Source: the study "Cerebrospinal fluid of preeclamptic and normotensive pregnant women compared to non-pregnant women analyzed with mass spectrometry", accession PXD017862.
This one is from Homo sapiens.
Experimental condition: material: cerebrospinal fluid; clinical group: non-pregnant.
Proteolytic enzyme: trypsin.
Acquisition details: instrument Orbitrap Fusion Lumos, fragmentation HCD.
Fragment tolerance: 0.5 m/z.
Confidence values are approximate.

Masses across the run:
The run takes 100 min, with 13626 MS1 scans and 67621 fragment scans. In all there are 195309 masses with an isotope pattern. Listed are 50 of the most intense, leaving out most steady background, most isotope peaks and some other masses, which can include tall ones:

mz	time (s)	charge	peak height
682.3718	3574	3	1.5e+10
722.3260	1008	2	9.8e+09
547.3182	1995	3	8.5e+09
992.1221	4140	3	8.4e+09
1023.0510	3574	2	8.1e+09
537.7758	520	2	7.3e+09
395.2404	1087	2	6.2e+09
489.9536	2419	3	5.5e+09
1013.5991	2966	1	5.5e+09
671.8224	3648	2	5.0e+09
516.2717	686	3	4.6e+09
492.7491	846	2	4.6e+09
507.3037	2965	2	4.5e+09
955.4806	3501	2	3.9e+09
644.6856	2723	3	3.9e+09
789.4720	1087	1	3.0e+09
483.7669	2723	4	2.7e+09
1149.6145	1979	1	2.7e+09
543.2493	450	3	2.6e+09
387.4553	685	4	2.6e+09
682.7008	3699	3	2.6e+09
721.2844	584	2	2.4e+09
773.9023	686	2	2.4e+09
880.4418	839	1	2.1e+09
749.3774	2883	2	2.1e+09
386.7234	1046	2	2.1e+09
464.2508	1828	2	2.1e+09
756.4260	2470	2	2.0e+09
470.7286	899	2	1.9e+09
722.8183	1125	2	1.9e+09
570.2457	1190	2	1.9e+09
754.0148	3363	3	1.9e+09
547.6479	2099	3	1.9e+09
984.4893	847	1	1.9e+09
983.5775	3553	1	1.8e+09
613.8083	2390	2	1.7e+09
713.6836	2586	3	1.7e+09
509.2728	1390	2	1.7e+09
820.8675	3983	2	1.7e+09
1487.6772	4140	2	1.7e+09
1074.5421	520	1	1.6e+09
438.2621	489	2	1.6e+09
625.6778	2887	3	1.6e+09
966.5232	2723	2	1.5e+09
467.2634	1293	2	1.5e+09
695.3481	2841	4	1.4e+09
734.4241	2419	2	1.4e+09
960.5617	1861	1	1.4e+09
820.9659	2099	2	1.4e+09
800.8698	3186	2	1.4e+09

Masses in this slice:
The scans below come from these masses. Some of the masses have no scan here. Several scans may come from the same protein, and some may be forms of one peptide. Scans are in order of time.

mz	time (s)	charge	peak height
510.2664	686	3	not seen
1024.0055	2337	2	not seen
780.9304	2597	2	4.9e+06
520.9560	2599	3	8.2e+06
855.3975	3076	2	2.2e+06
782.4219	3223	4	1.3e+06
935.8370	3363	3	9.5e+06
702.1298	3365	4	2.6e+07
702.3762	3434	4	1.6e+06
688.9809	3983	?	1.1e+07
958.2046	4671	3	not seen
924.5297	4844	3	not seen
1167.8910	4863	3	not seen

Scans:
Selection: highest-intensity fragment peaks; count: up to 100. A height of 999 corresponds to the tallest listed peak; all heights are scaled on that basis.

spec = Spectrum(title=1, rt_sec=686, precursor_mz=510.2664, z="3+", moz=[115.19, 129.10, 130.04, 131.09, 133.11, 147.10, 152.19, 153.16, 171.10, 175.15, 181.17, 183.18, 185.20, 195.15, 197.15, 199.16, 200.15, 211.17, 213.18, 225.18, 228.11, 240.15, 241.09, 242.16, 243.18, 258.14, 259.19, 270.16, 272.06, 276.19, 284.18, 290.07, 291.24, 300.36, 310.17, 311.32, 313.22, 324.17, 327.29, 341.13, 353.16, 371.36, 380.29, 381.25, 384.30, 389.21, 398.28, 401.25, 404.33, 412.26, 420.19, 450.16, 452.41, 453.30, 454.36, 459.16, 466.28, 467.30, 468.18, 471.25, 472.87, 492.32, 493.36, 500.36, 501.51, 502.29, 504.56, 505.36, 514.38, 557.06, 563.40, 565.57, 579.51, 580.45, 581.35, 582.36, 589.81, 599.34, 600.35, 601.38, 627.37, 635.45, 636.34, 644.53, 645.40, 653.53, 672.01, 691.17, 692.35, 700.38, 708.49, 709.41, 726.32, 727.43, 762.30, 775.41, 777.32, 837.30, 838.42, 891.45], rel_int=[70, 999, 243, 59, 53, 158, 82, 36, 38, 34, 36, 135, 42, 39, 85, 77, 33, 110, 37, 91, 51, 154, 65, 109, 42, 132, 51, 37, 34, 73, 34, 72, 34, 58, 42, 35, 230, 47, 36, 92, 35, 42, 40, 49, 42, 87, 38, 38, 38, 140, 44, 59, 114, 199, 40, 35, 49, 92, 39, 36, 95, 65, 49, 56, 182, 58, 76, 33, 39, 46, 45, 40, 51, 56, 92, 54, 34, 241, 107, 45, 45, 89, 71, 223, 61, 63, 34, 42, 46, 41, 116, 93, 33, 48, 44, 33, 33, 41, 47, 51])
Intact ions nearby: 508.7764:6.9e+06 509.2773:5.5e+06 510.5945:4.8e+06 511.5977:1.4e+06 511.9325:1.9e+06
Marked peaks:
mz,ion
147.10,y_1 +K
389.21,y_3 +EL
258.14,b_2 +KE
211.17,b_3(2+) +Y
635.45,b_11(2+)
129.10,y_1-H2O
242.16,y_2-H2O
240.15,b_2-H2O
412.26,b_7-H2O(2+)
Matches: {"KEYTTAFGLEELK": "95%"}
Protein: Putative uncharacterized protein C8orf89 (C8orf89, P0DMQ9)

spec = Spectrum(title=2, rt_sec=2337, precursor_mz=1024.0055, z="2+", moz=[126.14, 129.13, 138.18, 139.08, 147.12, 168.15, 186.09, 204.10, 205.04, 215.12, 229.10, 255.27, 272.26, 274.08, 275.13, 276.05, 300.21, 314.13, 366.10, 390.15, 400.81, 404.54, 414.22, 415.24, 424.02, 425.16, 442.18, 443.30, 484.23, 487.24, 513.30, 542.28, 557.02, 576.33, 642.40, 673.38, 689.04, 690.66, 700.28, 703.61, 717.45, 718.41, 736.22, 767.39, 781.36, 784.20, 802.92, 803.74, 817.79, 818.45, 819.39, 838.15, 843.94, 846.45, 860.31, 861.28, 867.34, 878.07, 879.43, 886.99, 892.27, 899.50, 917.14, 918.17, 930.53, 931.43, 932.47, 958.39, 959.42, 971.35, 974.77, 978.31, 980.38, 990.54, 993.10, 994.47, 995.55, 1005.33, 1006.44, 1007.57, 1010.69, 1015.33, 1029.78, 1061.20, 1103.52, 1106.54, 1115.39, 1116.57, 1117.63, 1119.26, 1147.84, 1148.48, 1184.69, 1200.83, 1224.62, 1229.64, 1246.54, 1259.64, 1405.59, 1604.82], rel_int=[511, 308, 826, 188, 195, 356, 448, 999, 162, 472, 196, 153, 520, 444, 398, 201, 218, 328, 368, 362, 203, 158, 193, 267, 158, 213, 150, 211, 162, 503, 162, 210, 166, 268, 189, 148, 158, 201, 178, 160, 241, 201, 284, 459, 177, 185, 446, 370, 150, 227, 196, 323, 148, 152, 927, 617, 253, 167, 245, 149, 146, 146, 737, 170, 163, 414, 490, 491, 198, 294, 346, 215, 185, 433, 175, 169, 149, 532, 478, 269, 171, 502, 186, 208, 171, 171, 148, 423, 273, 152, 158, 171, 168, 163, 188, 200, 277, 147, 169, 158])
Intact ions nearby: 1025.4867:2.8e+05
Marked peaks:
mz,ion
147.12,y_1 +K
390.15,y_4 +DGA
576.33,y_6 +SV
818.45,y_8 +EL
931.43,y_9 +L
1116.57,y_11 +GK
1405.59,y_13 +C[+57.0215]E
703.61,y_13(2+)
767.39,y_15(2+) +GA
1604.82,y_16 +A
802.92,y_16(2+)
867.34,y_17(2+) +Q[+0.9840]
917.14,y_18(2+) +V
974.77,y_19(2+) +D
215.12,b_2 +VD
314.13,b_3 +V
443.30,b_4 +Q[+0.9840]
642.40,b_7 +AGA
1229.64,b_12
129.13,y_1-H2O
425.16,b_4-H2O
784.20,b_8-H2O
971.35,b_10-NH3
415.24,a_4
1015.33,parent-H2O(2+)
1117.63,y_11+i
Matches: {"VDVQ[+0.9840]AGAC[+57.0215]EGKLELSVDGAK": "95%"}
Protein: Complement C4-A (C4A, P0C0L4) (or a close relative)

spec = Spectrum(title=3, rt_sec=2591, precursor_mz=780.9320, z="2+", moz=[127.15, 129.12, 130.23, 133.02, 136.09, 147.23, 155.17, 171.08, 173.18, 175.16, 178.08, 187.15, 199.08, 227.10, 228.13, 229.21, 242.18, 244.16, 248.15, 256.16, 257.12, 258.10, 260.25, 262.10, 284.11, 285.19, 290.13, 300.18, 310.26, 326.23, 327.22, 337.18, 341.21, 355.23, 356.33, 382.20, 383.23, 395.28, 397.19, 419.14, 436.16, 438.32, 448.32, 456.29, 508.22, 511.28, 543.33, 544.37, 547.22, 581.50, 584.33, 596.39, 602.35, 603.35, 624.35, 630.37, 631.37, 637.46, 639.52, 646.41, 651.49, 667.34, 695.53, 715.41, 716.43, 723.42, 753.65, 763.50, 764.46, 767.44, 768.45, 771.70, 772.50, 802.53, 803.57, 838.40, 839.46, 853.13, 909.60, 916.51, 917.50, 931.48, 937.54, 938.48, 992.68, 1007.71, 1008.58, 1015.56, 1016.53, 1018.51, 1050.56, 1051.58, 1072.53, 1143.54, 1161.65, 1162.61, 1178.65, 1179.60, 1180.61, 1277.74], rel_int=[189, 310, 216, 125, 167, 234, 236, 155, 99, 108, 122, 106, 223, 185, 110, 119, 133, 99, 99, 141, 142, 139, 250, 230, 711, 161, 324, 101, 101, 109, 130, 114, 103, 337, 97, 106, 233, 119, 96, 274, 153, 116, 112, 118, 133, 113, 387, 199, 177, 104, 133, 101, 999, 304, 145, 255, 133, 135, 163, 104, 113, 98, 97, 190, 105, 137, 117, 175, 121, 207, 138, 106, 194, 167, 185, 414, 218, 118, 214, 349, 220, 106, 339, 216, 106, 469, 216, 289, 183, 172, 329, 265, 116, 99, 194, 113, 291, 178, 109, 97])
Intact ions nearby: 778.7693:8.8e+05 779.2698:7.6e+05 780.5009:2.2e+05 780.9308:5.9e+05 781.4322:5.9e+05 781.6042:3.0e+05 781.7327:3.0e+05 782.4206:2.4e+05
Marked peaks:
mz,ion
147.23,y_1 +K
260.25,y_2 +L
543.33,y_4 +PW
630.37,y_5 +S
767.44,y_6 +H
838.40,y_7 +A
937.54,y_8 +V
1050.56,y_9 +L
1178.65,y_10 +Q
1277.74,y_11 +V
639.52,y_11(2+)
155.17,b_2 +GP
284.11,b_3 +E
383.23,b_4 +V
511.28,b_5 +Q
624.35,b_6 +L
723.42,b_7 +V
931.48,b_9 +AH
1018.51,b_10 +S
129.12,y_1-H2O
242.18,y_2-H2O
1161.65,y_10-NH3
127.15,a_2
256.16,a_3
355.23,a_4
596.39,a_6
631.37,y_5+i
839.46,y_7+i
938.48,y_8+i
1051.58,y_9+i
1162.61,y_10-NH3+i
1179.60,y_10+i
Matches: {"GPEVQLVAHSPWLK": "99%"}
Protein: Complement C4-A (C4A, P0C0L4) (or a close relative)

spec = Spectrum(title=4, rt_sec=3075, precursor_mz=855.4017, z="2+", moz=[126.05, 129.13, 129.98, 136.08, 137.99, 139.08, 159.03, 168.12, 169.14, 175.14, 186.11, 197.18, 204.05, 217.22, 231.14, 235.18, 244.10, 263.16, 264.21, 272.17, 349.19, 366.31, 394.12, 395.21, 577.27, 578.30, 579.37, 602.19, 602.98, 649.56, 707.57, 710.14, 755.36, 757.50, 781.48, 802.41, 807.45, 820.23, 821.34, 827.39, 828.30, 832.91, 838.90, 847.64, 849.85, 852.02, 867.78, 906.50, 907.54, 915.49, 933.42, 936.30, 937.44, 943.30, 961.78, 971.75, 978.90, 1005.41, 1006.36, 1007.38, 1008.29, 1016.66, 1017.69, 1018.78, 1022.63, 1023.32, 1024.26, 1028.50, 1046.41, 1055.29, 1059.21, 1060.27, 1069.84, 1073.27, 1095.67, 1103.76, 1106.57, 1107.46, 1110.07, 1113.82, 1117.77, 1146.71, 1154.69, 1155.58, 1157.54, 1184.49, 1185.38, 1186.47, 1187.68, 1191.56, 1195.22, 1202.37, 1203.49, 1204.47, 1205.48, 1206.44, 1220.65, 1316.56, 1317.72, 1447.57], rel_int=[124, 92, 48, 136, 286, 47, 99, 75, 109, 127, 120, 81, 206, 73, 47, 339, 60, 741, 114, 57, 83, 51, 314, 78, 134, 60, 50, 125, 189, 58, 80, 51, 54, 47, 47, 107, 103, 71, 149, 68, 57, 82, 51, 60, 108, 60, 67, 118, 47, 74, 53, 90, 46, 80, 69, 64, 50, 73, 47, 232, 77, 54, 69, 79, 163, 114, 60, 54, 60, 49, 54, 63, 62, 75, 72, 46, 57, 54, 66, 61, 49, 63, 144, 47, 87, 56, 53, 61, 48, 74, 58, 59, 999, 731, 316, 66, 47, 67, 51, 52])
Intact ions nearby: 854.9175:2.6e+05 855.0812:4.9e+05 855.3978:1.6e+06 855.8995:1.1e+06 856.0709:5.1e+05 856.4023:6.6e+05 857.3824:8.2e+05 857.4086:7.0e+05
Marked peaks:
mz,ion
175.14,y_1 +R
577.27,y_4 +Q[+0.9840]C[+57.0215]I
821.34,y_6 +Q[+0.9840]D
936.30,y_7 +D
1007.38,y_8 +A
1106.57,y_9 +V
1203.49,y_10 +P
602.19,y_10(2+)
1316.56,y_11 +L
1447.57,y_12 +M
263.16,b_2 +YV
394.12,b_3 +M
1186.47,y_10-NH3
235.18,a_2
366.31,a_3
395.21,b_3+i
578.30,y_4+i
937.44,y_7+i
1008.29,y_8+i
1204.47,y_10+i
1317.72,y_11+i
Matches: {"YVMLPVADQ[+0.9840]DQ[+0.9840]C[+57.0215]IR": "85%"}
Protein: Haptoglobin (HP, P00738)

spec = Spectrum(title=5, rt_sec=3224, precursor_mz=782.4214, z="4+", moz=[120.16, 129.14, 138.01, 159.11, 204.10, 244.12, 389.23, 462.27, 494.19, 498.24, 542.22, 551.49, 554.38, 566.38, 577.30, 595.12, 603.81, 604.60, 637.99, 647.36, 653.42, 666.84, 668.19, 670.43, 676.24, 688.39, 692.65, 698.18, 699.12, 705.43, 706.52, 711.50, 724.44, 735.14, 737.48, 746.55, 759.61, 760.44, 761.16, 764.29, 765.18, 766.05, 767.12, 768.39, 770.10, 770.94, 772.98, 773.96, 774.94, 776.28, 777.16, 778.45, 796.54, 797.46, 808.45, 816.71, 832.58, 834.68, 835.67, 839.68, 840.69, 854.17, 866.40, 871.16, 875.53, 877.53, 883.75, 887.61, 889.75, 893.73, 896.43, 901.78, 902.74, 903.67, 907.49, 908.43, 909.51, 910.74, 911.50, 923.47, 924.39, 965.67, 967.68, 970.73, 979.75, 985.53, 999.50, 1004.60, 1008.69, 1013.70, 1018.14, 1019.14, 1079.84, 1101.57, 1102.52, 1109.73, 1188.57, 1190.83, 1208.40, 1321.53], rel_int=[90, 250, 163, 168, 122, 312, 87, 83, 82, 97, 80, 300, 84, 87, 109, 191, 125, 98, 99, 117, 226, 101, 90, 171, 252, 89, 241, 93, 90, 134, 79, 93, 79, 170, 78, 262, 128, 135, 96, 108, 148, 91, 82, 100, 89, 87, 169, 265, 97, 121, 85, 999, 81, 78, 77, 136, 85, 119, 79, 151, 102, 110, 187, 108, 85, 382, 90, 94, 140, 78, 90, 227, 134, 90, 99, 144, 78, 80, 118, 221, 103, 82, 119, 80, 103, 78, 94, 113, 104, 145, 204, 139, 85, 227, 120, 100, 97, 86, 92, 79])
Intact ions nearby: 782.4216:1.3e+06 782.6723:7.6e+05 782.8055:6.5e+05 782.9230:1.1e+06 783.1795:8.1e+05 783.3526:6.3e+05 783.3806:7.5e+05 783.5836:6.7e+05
Marked peaks:
mz,ion
462.27,y_4
577.30,y_5 +D
705.43,y_6 +K
1004.60,y_8 +WL
1101.57,y_9 +P
551.49,y_9(2+)
1188.57,y_10 +S
877.53,y_23(3+)
498.24,b_5
1008.69,b_9
816.71,b_15(2+)
901.78,b_17(2+) +VA
1013.70,b_19(2+) +HS
244.12,y_2-H2O
688.39,y_6-NH3 or y_18(3+)
159.11,imm(W)
706.52,y_6+i
1102.52,y_9+i
Matches: {"SCGLHQLLRGPEVQLVAHSPWLKDSLSR": "99%"}
Protein: Complement C4-A (C4A, P0C0L4) (or a close relative)

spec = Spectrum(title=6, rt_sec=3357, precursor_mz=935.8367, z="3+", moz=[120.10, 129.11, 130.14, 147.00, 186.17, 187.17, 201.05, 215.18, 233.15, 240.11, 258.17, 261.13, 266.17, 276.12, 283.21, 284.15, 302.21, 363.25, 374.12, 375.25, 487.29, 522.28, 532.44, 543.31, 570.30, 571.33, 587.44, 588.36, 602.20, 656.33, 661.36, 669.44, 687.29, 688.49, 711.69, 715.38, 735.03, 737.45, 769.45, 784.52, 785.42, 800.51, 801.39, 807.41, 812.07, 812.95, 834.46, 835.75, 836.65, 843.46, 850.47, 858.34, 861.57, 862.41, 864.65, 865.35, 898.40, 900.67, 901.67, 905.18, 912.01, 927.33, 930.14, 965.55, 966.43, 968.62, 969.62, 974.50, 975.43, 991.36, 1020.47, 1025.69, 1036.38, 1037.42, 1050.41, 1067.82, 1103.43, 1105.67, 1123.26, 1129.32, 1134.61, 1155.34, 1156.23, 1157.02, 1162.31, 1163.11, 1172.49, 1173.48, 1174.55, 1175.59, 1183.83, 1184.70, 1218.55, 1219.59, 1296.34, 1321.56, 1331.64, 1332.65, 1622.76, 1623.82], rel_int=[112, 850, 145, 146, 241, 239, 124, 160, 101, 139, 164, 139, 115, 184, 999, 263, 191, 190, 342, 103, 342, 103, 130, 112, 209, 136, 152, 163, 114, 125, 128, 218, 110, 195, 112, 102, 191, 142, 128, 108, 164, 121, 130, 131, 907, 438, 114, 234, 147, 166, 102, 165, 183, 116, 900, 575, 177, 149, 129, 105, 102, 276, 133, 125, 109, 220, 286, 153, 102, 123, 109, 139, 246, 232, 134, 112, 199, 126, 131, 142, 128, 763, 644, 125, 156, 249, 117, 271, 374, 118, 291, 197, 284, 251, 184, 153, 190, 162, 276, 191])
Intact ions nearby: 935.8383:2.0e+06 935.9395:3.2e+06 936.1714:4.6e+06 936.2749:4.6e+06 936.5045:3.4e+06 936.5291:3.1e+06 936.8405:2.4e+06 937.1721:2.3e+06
Marked peaks:
mz,ion
374.12,y_3 +QAR
487.29,y_4 +I
715.38,y_6 +LD
843.46,y_7 +Q
974.50,y_8 +M
1103.43,y_9 +E
1218.55,y_10 +D
1331.64,y_11 +L
735.03,y_12(2+) +H
1622.76,y_14 +PG
812.07,y_14(2+)
861.57,y_15(2+) +V
912.01,y_16(2+) +T
968.62,y_17(2+) +L
1155.34,y_20(2+) +PYI
1296.34,y_23(2+) +PGK
864.65,y_23(3+)
215.18,b_2 +IT
1183.83,b_11
669.44,b_13(2+) +PG
965.55,b_9-H2O
785.42,b_15-H2O(2+)
930.14,parent-H2O(3+)
375.25,y_3+i
975.43,y_8+i
1184.70,b_11+i
1219.59,y_10+i
1332.65,y_11+i
1623.82,y_14+i
Matches: {"ITPGKPYILTVPGHLDEMQLDIQAR": "99%"}
Protein: Complement C4-A (C4A, P0C0L4) (or a close relative)

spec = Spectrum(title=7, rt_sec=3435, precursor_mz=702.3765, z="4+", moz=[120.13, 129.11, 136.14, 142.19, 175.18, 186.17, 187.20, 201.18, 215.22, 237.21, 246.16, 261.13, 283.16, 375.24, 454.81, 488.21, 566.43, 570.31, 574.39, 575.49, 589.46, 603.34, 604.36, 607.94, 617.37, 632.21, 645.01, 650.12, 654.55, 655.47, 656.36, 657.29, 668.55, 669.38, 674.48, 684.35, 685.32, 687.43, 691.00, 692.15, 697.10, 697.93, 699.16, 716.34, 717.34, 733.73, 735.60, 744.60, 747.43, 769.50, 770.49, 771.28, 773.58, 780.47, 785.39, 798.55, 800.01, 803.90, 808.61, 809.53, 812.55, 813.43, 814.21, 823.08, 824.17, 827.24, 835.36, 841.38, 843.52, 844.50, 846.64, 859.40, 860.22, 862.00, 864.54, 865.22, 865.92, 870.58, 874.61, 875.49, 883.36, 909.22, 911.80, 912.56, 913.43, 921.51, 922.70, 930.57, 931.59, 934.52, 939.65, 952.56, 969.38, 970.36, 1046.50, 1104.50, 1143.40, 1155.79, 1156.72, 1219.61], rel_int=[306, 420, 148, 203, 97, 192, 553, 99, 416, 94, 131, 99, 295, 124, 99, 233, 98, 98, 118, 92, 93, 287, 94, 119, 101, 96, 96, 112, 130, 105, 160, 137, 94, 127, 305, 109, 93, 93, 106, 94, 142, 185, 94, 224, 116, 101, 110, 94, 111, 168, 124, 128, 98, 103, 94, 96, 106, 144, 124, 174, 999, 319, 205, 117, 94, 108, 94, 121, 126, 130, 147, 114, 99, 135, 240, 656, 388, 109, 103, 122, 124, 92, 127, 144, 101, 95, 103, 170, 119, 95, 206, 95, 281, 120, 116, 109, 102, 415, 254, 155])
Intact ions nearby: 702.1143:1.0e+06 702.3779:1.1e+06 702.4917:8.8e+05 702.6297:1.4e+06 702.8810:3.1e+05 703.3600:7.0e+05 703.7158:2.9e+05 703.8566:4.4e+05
Relative to scan 6, the neutral mass is about 0.99 Da heavier. Recurring here: scan 6's b_2, b_13(2+), y_14(2+), y_15(2+) and y_20(2+).
Marked peaks:
mz,ion
175.18,y_1 +R
246.16,y_2 +A
375.24,y_3 +Q[+0.9840]
488.21,y_4 +I
603.34,y_5 +D
716.34,y_6 +L
844.50,y_7 +Q
1104.50,y_9 +EM
812.55,y_14(2+)
862.00,y_15(2+) +V
912.56,y_16(2+) +T
1155.79,y_20(2+)
865.22,y_23(3+) +PGK
215.22,b_2 +IT
870.58,b_8
669.38,b_13(2+)
187.20,a_2
735.60,y_12(2+) or b_20(3+)
1219.61,y_10 or y_21(2+)
136.14,imm(Y)
604.36,y_5+i
717.34,y_6+i
Matches: {"ITPGKPYILTVPGHLDEMQLDIQ[+0.9840]AR": "98%"}
Protein: Complement C4-A (C4A, P0C0L4) (or a close relative)

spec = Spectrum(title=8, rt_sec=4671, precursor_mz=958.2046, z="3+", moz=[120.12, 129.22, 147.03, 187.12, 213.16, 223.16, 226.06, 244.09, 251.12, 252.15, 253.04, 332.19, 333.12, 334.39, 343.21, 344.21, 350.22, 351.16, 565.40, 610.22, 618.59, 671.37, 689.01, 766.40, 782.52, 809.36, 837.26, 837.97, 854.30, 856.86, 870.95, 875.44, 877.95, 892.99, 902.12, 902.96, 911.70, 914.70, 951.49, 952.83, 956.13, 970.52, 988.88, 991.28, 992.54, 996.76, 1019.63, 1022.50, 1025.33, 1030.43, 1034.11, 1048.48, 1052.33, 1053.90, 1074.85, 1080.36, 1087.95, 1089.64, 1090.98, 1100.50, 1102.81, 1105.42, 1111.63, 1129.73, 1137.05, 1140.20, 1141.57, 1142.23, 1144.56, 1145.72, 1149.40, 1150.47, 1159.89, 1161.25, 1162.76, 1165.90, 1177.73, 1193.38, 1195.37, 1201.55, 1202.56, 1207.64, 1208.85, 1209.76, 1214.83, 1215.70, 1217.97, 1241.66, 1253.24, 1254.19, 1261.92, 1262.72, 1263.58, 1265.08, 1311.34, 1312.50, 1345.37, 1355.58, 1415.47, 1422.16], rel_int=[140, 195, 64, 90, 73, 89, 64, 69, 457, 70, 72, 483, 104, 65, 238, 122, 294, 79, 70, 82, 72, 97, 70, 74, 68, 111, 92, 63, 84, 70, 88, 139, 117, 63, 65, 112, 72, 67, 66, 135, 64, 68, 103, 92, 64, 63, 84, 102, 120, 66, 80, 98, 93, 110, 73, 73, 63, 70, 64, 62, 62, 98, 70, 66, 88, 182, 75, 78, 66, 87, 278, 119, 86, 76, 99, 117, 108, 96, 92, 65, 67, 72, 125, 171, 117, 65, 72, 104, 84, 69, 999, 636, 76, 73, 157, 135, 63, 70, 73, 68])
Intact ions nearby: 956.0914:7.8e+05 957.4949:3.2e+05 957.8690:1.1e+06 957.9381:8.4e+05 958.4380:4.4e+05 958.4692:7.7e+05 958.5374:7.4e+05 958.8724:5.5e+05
Marked peaks:
mz,ion
147.03,y_1 +K
343.21,y_3 +PV
671.37,y_7
970.52,y_19(2+)
1100.50,y_21(2+) +FL
1149.40,y_22(2+) +P
809.36,y_24(3+) +GA
1261.92,y_25(2+) +P
1311.34,y_26(2+) +V
251.12,b_2 +HL
350.22,b_3 +V
1137.05,b_22(2+)
1208.85,b_24(2+) +SG
1265.08,b_25(2+) +I
1241.66,y_13-H2O
1140.20,y_22-H2O(2+)
332.19,b_3-H2O
223.16,a_2
1145.72,a_11
120.12,imm(F)
351.16,b_3+i
Matches: {"HLVPGAPFLLQALVREMSGSPASGIPVK picked at isotope +1": "98%"}
Protein: Complement C4-A (C4A, P0C0L4) (or a close relative)

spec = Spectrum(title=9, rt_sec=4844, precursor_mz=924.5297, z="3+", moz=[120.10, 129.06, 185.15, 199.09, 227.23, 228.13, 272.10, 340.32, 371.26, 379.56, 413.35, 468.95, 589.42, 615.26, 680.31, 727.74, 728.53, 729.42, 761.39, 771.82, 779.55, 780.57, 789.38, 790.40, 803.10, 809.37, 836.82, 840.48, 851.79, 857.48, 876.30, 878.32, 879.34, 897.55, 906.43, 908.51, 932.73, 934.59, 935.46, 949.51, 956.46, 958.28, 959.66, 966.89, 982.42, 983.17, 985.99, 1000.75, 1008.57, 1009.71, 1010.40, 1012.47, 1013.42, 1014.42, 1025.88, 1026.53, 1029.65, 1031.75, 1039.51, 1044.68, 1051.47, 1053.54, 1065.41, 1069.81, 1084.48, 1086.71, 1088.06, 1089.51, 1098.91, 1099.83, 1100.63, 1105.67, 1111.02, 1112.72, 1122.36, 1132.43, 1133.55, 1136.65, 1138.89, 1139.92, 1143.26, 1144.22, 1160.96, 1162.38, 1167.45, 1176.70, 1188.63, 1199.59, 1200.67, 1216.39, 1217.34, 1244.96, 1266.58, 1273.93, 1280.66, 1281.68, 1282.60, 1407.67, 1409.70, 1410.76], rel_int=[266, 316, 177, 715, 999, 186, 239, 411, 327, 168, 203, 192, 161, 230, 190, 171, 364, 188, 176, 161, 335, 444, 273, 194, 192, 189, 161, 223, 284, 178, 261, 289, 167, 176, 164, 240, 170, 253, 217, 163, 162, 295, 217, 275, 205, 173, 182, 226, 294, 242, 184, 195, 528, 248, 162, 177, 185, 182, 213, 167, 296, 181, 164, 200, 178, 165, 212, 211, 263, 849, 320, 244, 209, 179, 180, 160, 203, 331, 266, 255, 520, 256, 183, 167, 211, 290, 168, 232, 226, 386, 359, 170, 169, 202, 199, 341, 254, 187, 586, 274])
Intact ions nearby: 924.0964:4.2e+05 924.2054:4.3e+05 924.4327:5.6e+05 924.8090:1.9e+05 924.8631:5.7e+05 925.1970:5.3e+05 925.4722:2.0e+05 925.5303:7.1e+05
Marked peaks:
mz,ion
272.10,y_2 +PR
371.26,y_3 +V
615.26,y_5 +Q[+0.9840]D
728.53,y_6 +L
956.46,y_8 +VQ[+0.9840]
1013.42,y_9 +G
1112.72,y_10 +V
1199.59,y_11 +S
1409.70,y_13 +PL
1051.47,y_20(2+)
1099.83,y_21(2+) +P
1143.26,y_22(2+) +S
1216.39,y_23(2+) +F
227.23,b_2 +LL
340.32,b_3 +L
199.09,a_2
857.48,y_7 or b_8
908.51,y_17(2+) or b_18(2+)
958.28,y_18(2+) or b_19(2+)
120.10,imm(F)
729.42,y_6+i
1014.42,y_9+i
1410.76,y_13+i
Matches: {"LLLFSPSVVHLGVPLSVGVQ[+0.9840]LQ[+0.9840]DVPR": "95%"}
Protein: Complement C4-A (C4A, P0C0L4) (or a close relative)

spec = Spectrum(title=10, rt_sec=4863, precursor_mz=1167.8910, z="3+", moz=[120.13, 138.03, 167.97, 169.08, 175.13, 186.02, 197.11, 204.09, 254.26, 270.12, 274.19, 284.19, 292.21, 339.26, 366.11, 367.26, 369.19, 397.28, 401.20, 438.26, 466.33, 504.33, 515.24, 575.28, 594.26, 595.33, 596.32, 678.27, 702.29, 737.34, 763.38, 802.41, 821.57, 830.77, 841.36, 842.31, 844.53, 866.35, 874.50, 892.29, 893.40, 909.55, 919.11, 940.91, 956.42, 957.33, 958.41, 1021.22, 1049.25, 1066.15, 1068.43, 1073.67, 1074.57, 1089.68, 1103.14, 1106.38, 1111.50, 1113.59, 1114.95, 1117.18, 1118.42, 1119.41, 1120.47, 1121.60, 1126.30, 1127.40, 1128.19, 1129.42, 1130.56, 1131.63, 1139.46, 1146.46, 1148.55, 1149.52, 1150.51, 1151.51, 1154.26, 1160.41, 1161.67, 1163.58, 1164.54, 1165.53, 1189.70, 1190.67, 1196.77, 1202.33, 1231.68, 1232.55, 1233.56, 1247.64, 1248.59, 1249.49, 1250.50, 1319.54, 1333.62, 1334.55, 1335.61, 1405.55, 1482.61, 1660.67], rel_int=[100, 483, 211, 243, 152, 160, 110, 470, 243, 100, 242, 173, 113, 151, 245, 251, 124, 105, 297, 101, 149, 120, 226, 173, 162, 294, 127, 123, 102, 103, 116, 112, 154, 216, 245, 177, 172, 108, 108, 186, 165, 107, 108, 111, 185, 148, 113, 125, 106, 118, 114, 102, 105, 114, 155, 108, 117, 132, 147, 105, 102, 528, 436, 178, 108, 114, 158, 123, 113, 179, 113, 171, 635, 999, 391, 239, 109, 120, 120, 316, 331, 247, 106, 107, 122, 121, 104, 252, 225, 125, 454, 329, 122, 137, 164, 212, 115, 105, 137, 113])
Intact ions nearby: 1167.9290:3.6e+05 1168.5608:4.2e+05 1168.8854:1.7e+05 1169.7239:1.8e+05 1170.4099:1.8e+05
Marked peaks:
mz,ion
175.13,y_1 +R
401.20,y_3 +PE
515.24,y_4 +N
678.27,y_5 +Y
841.36,y_6 +Y
956.42,y_7 +D
1119.41,y_8 +Y
1232.55,y_9 +L
1333.62,y_10 +T
892.29,b_8
1149.52,b_10 +QE
1248.59,b_11 +V
575.28,b_5-H2O or b_10(2+)
120.13,imm(F)
1120.47,y_8+i
1150.51,b_10+i
1233.56,y_9+i
1249.49,b_11+i
Matches: {"EC[+57.0215]VGFEAVQEVPVGLVQ[+0.9840]PASATLYDYYNPER": "20%", "EC[+57.0215]VGFEAVQEVPVGLVQPASATLYDYYN[+0.9840]PER": "5%"}
The site of the modification is ambiguous.
Protein: Complement C4-A (C4A, P0C0L4) (or a close relative), if the peptide is right

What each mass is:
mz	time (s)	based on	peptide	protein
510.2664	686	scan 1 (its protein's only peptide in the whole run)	KEYTTAFGLEELK	C8orf89 (rests on one peptide)
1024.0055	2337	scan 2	VDVQ[+0.9840]AGAC[+57.0215]EGKLELSVDGAK	C4A (or a close relative)
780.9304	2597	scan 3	GPEVQLVAHSPWLK	C4A (or a close relative)
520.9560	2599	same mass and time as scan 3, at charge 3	GPEVQLVAHSPWLK	C4A (or a close relative)
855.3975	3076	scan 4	YVMLPVADQ[+0.9840]DQ[+0.9840]C[+57.0215]IR	HP
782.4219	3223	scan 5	SCGLHQLLRGPEVQLVAHSPWLKDSLSR	C4A (or a close relative)
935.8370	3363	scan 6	ITPGKPYILTVPGHLDEMQLDIQAR	C4A (or a close relative)
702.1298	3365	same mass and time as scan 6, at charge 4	ITPGKPYILTVPGHLDEMQLDIQAR	C4A (or a close relative)
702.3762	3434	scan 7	ITPGKPYILTVPGHLDEMQLDIQ[+0.9840]AR	C4A (or a close relative)
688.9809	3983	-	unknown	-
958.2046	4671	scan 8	HLVPGAPFLLQALVREMSGSPASGIPVK picked at isotope +1	C4A (or a close relative)
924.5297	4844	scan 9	LLLFSPSVVHLGVPLSVGVQ[+0.9840]LQ[+0.9840]DVPR	C4A (or a close relative)
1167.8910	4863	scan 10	EC[+57.0215]VGFEAVQEVPVGLVQ[+0.9840]PASATLYDYYNPER (only a guess)	C4A (or a close relative), if the peptide is right

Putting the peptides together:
- Scans 2, 3, 5, 6, 7, 8 and 9: 6 peptides of Complement C4-A (C4A, P0C0L4). These scans cover residues 23-48, 96-123, 245-269, 377-404 and 560-579 of its 1744 residues. Each could also come from a close relative. Scan 10 may belong here too.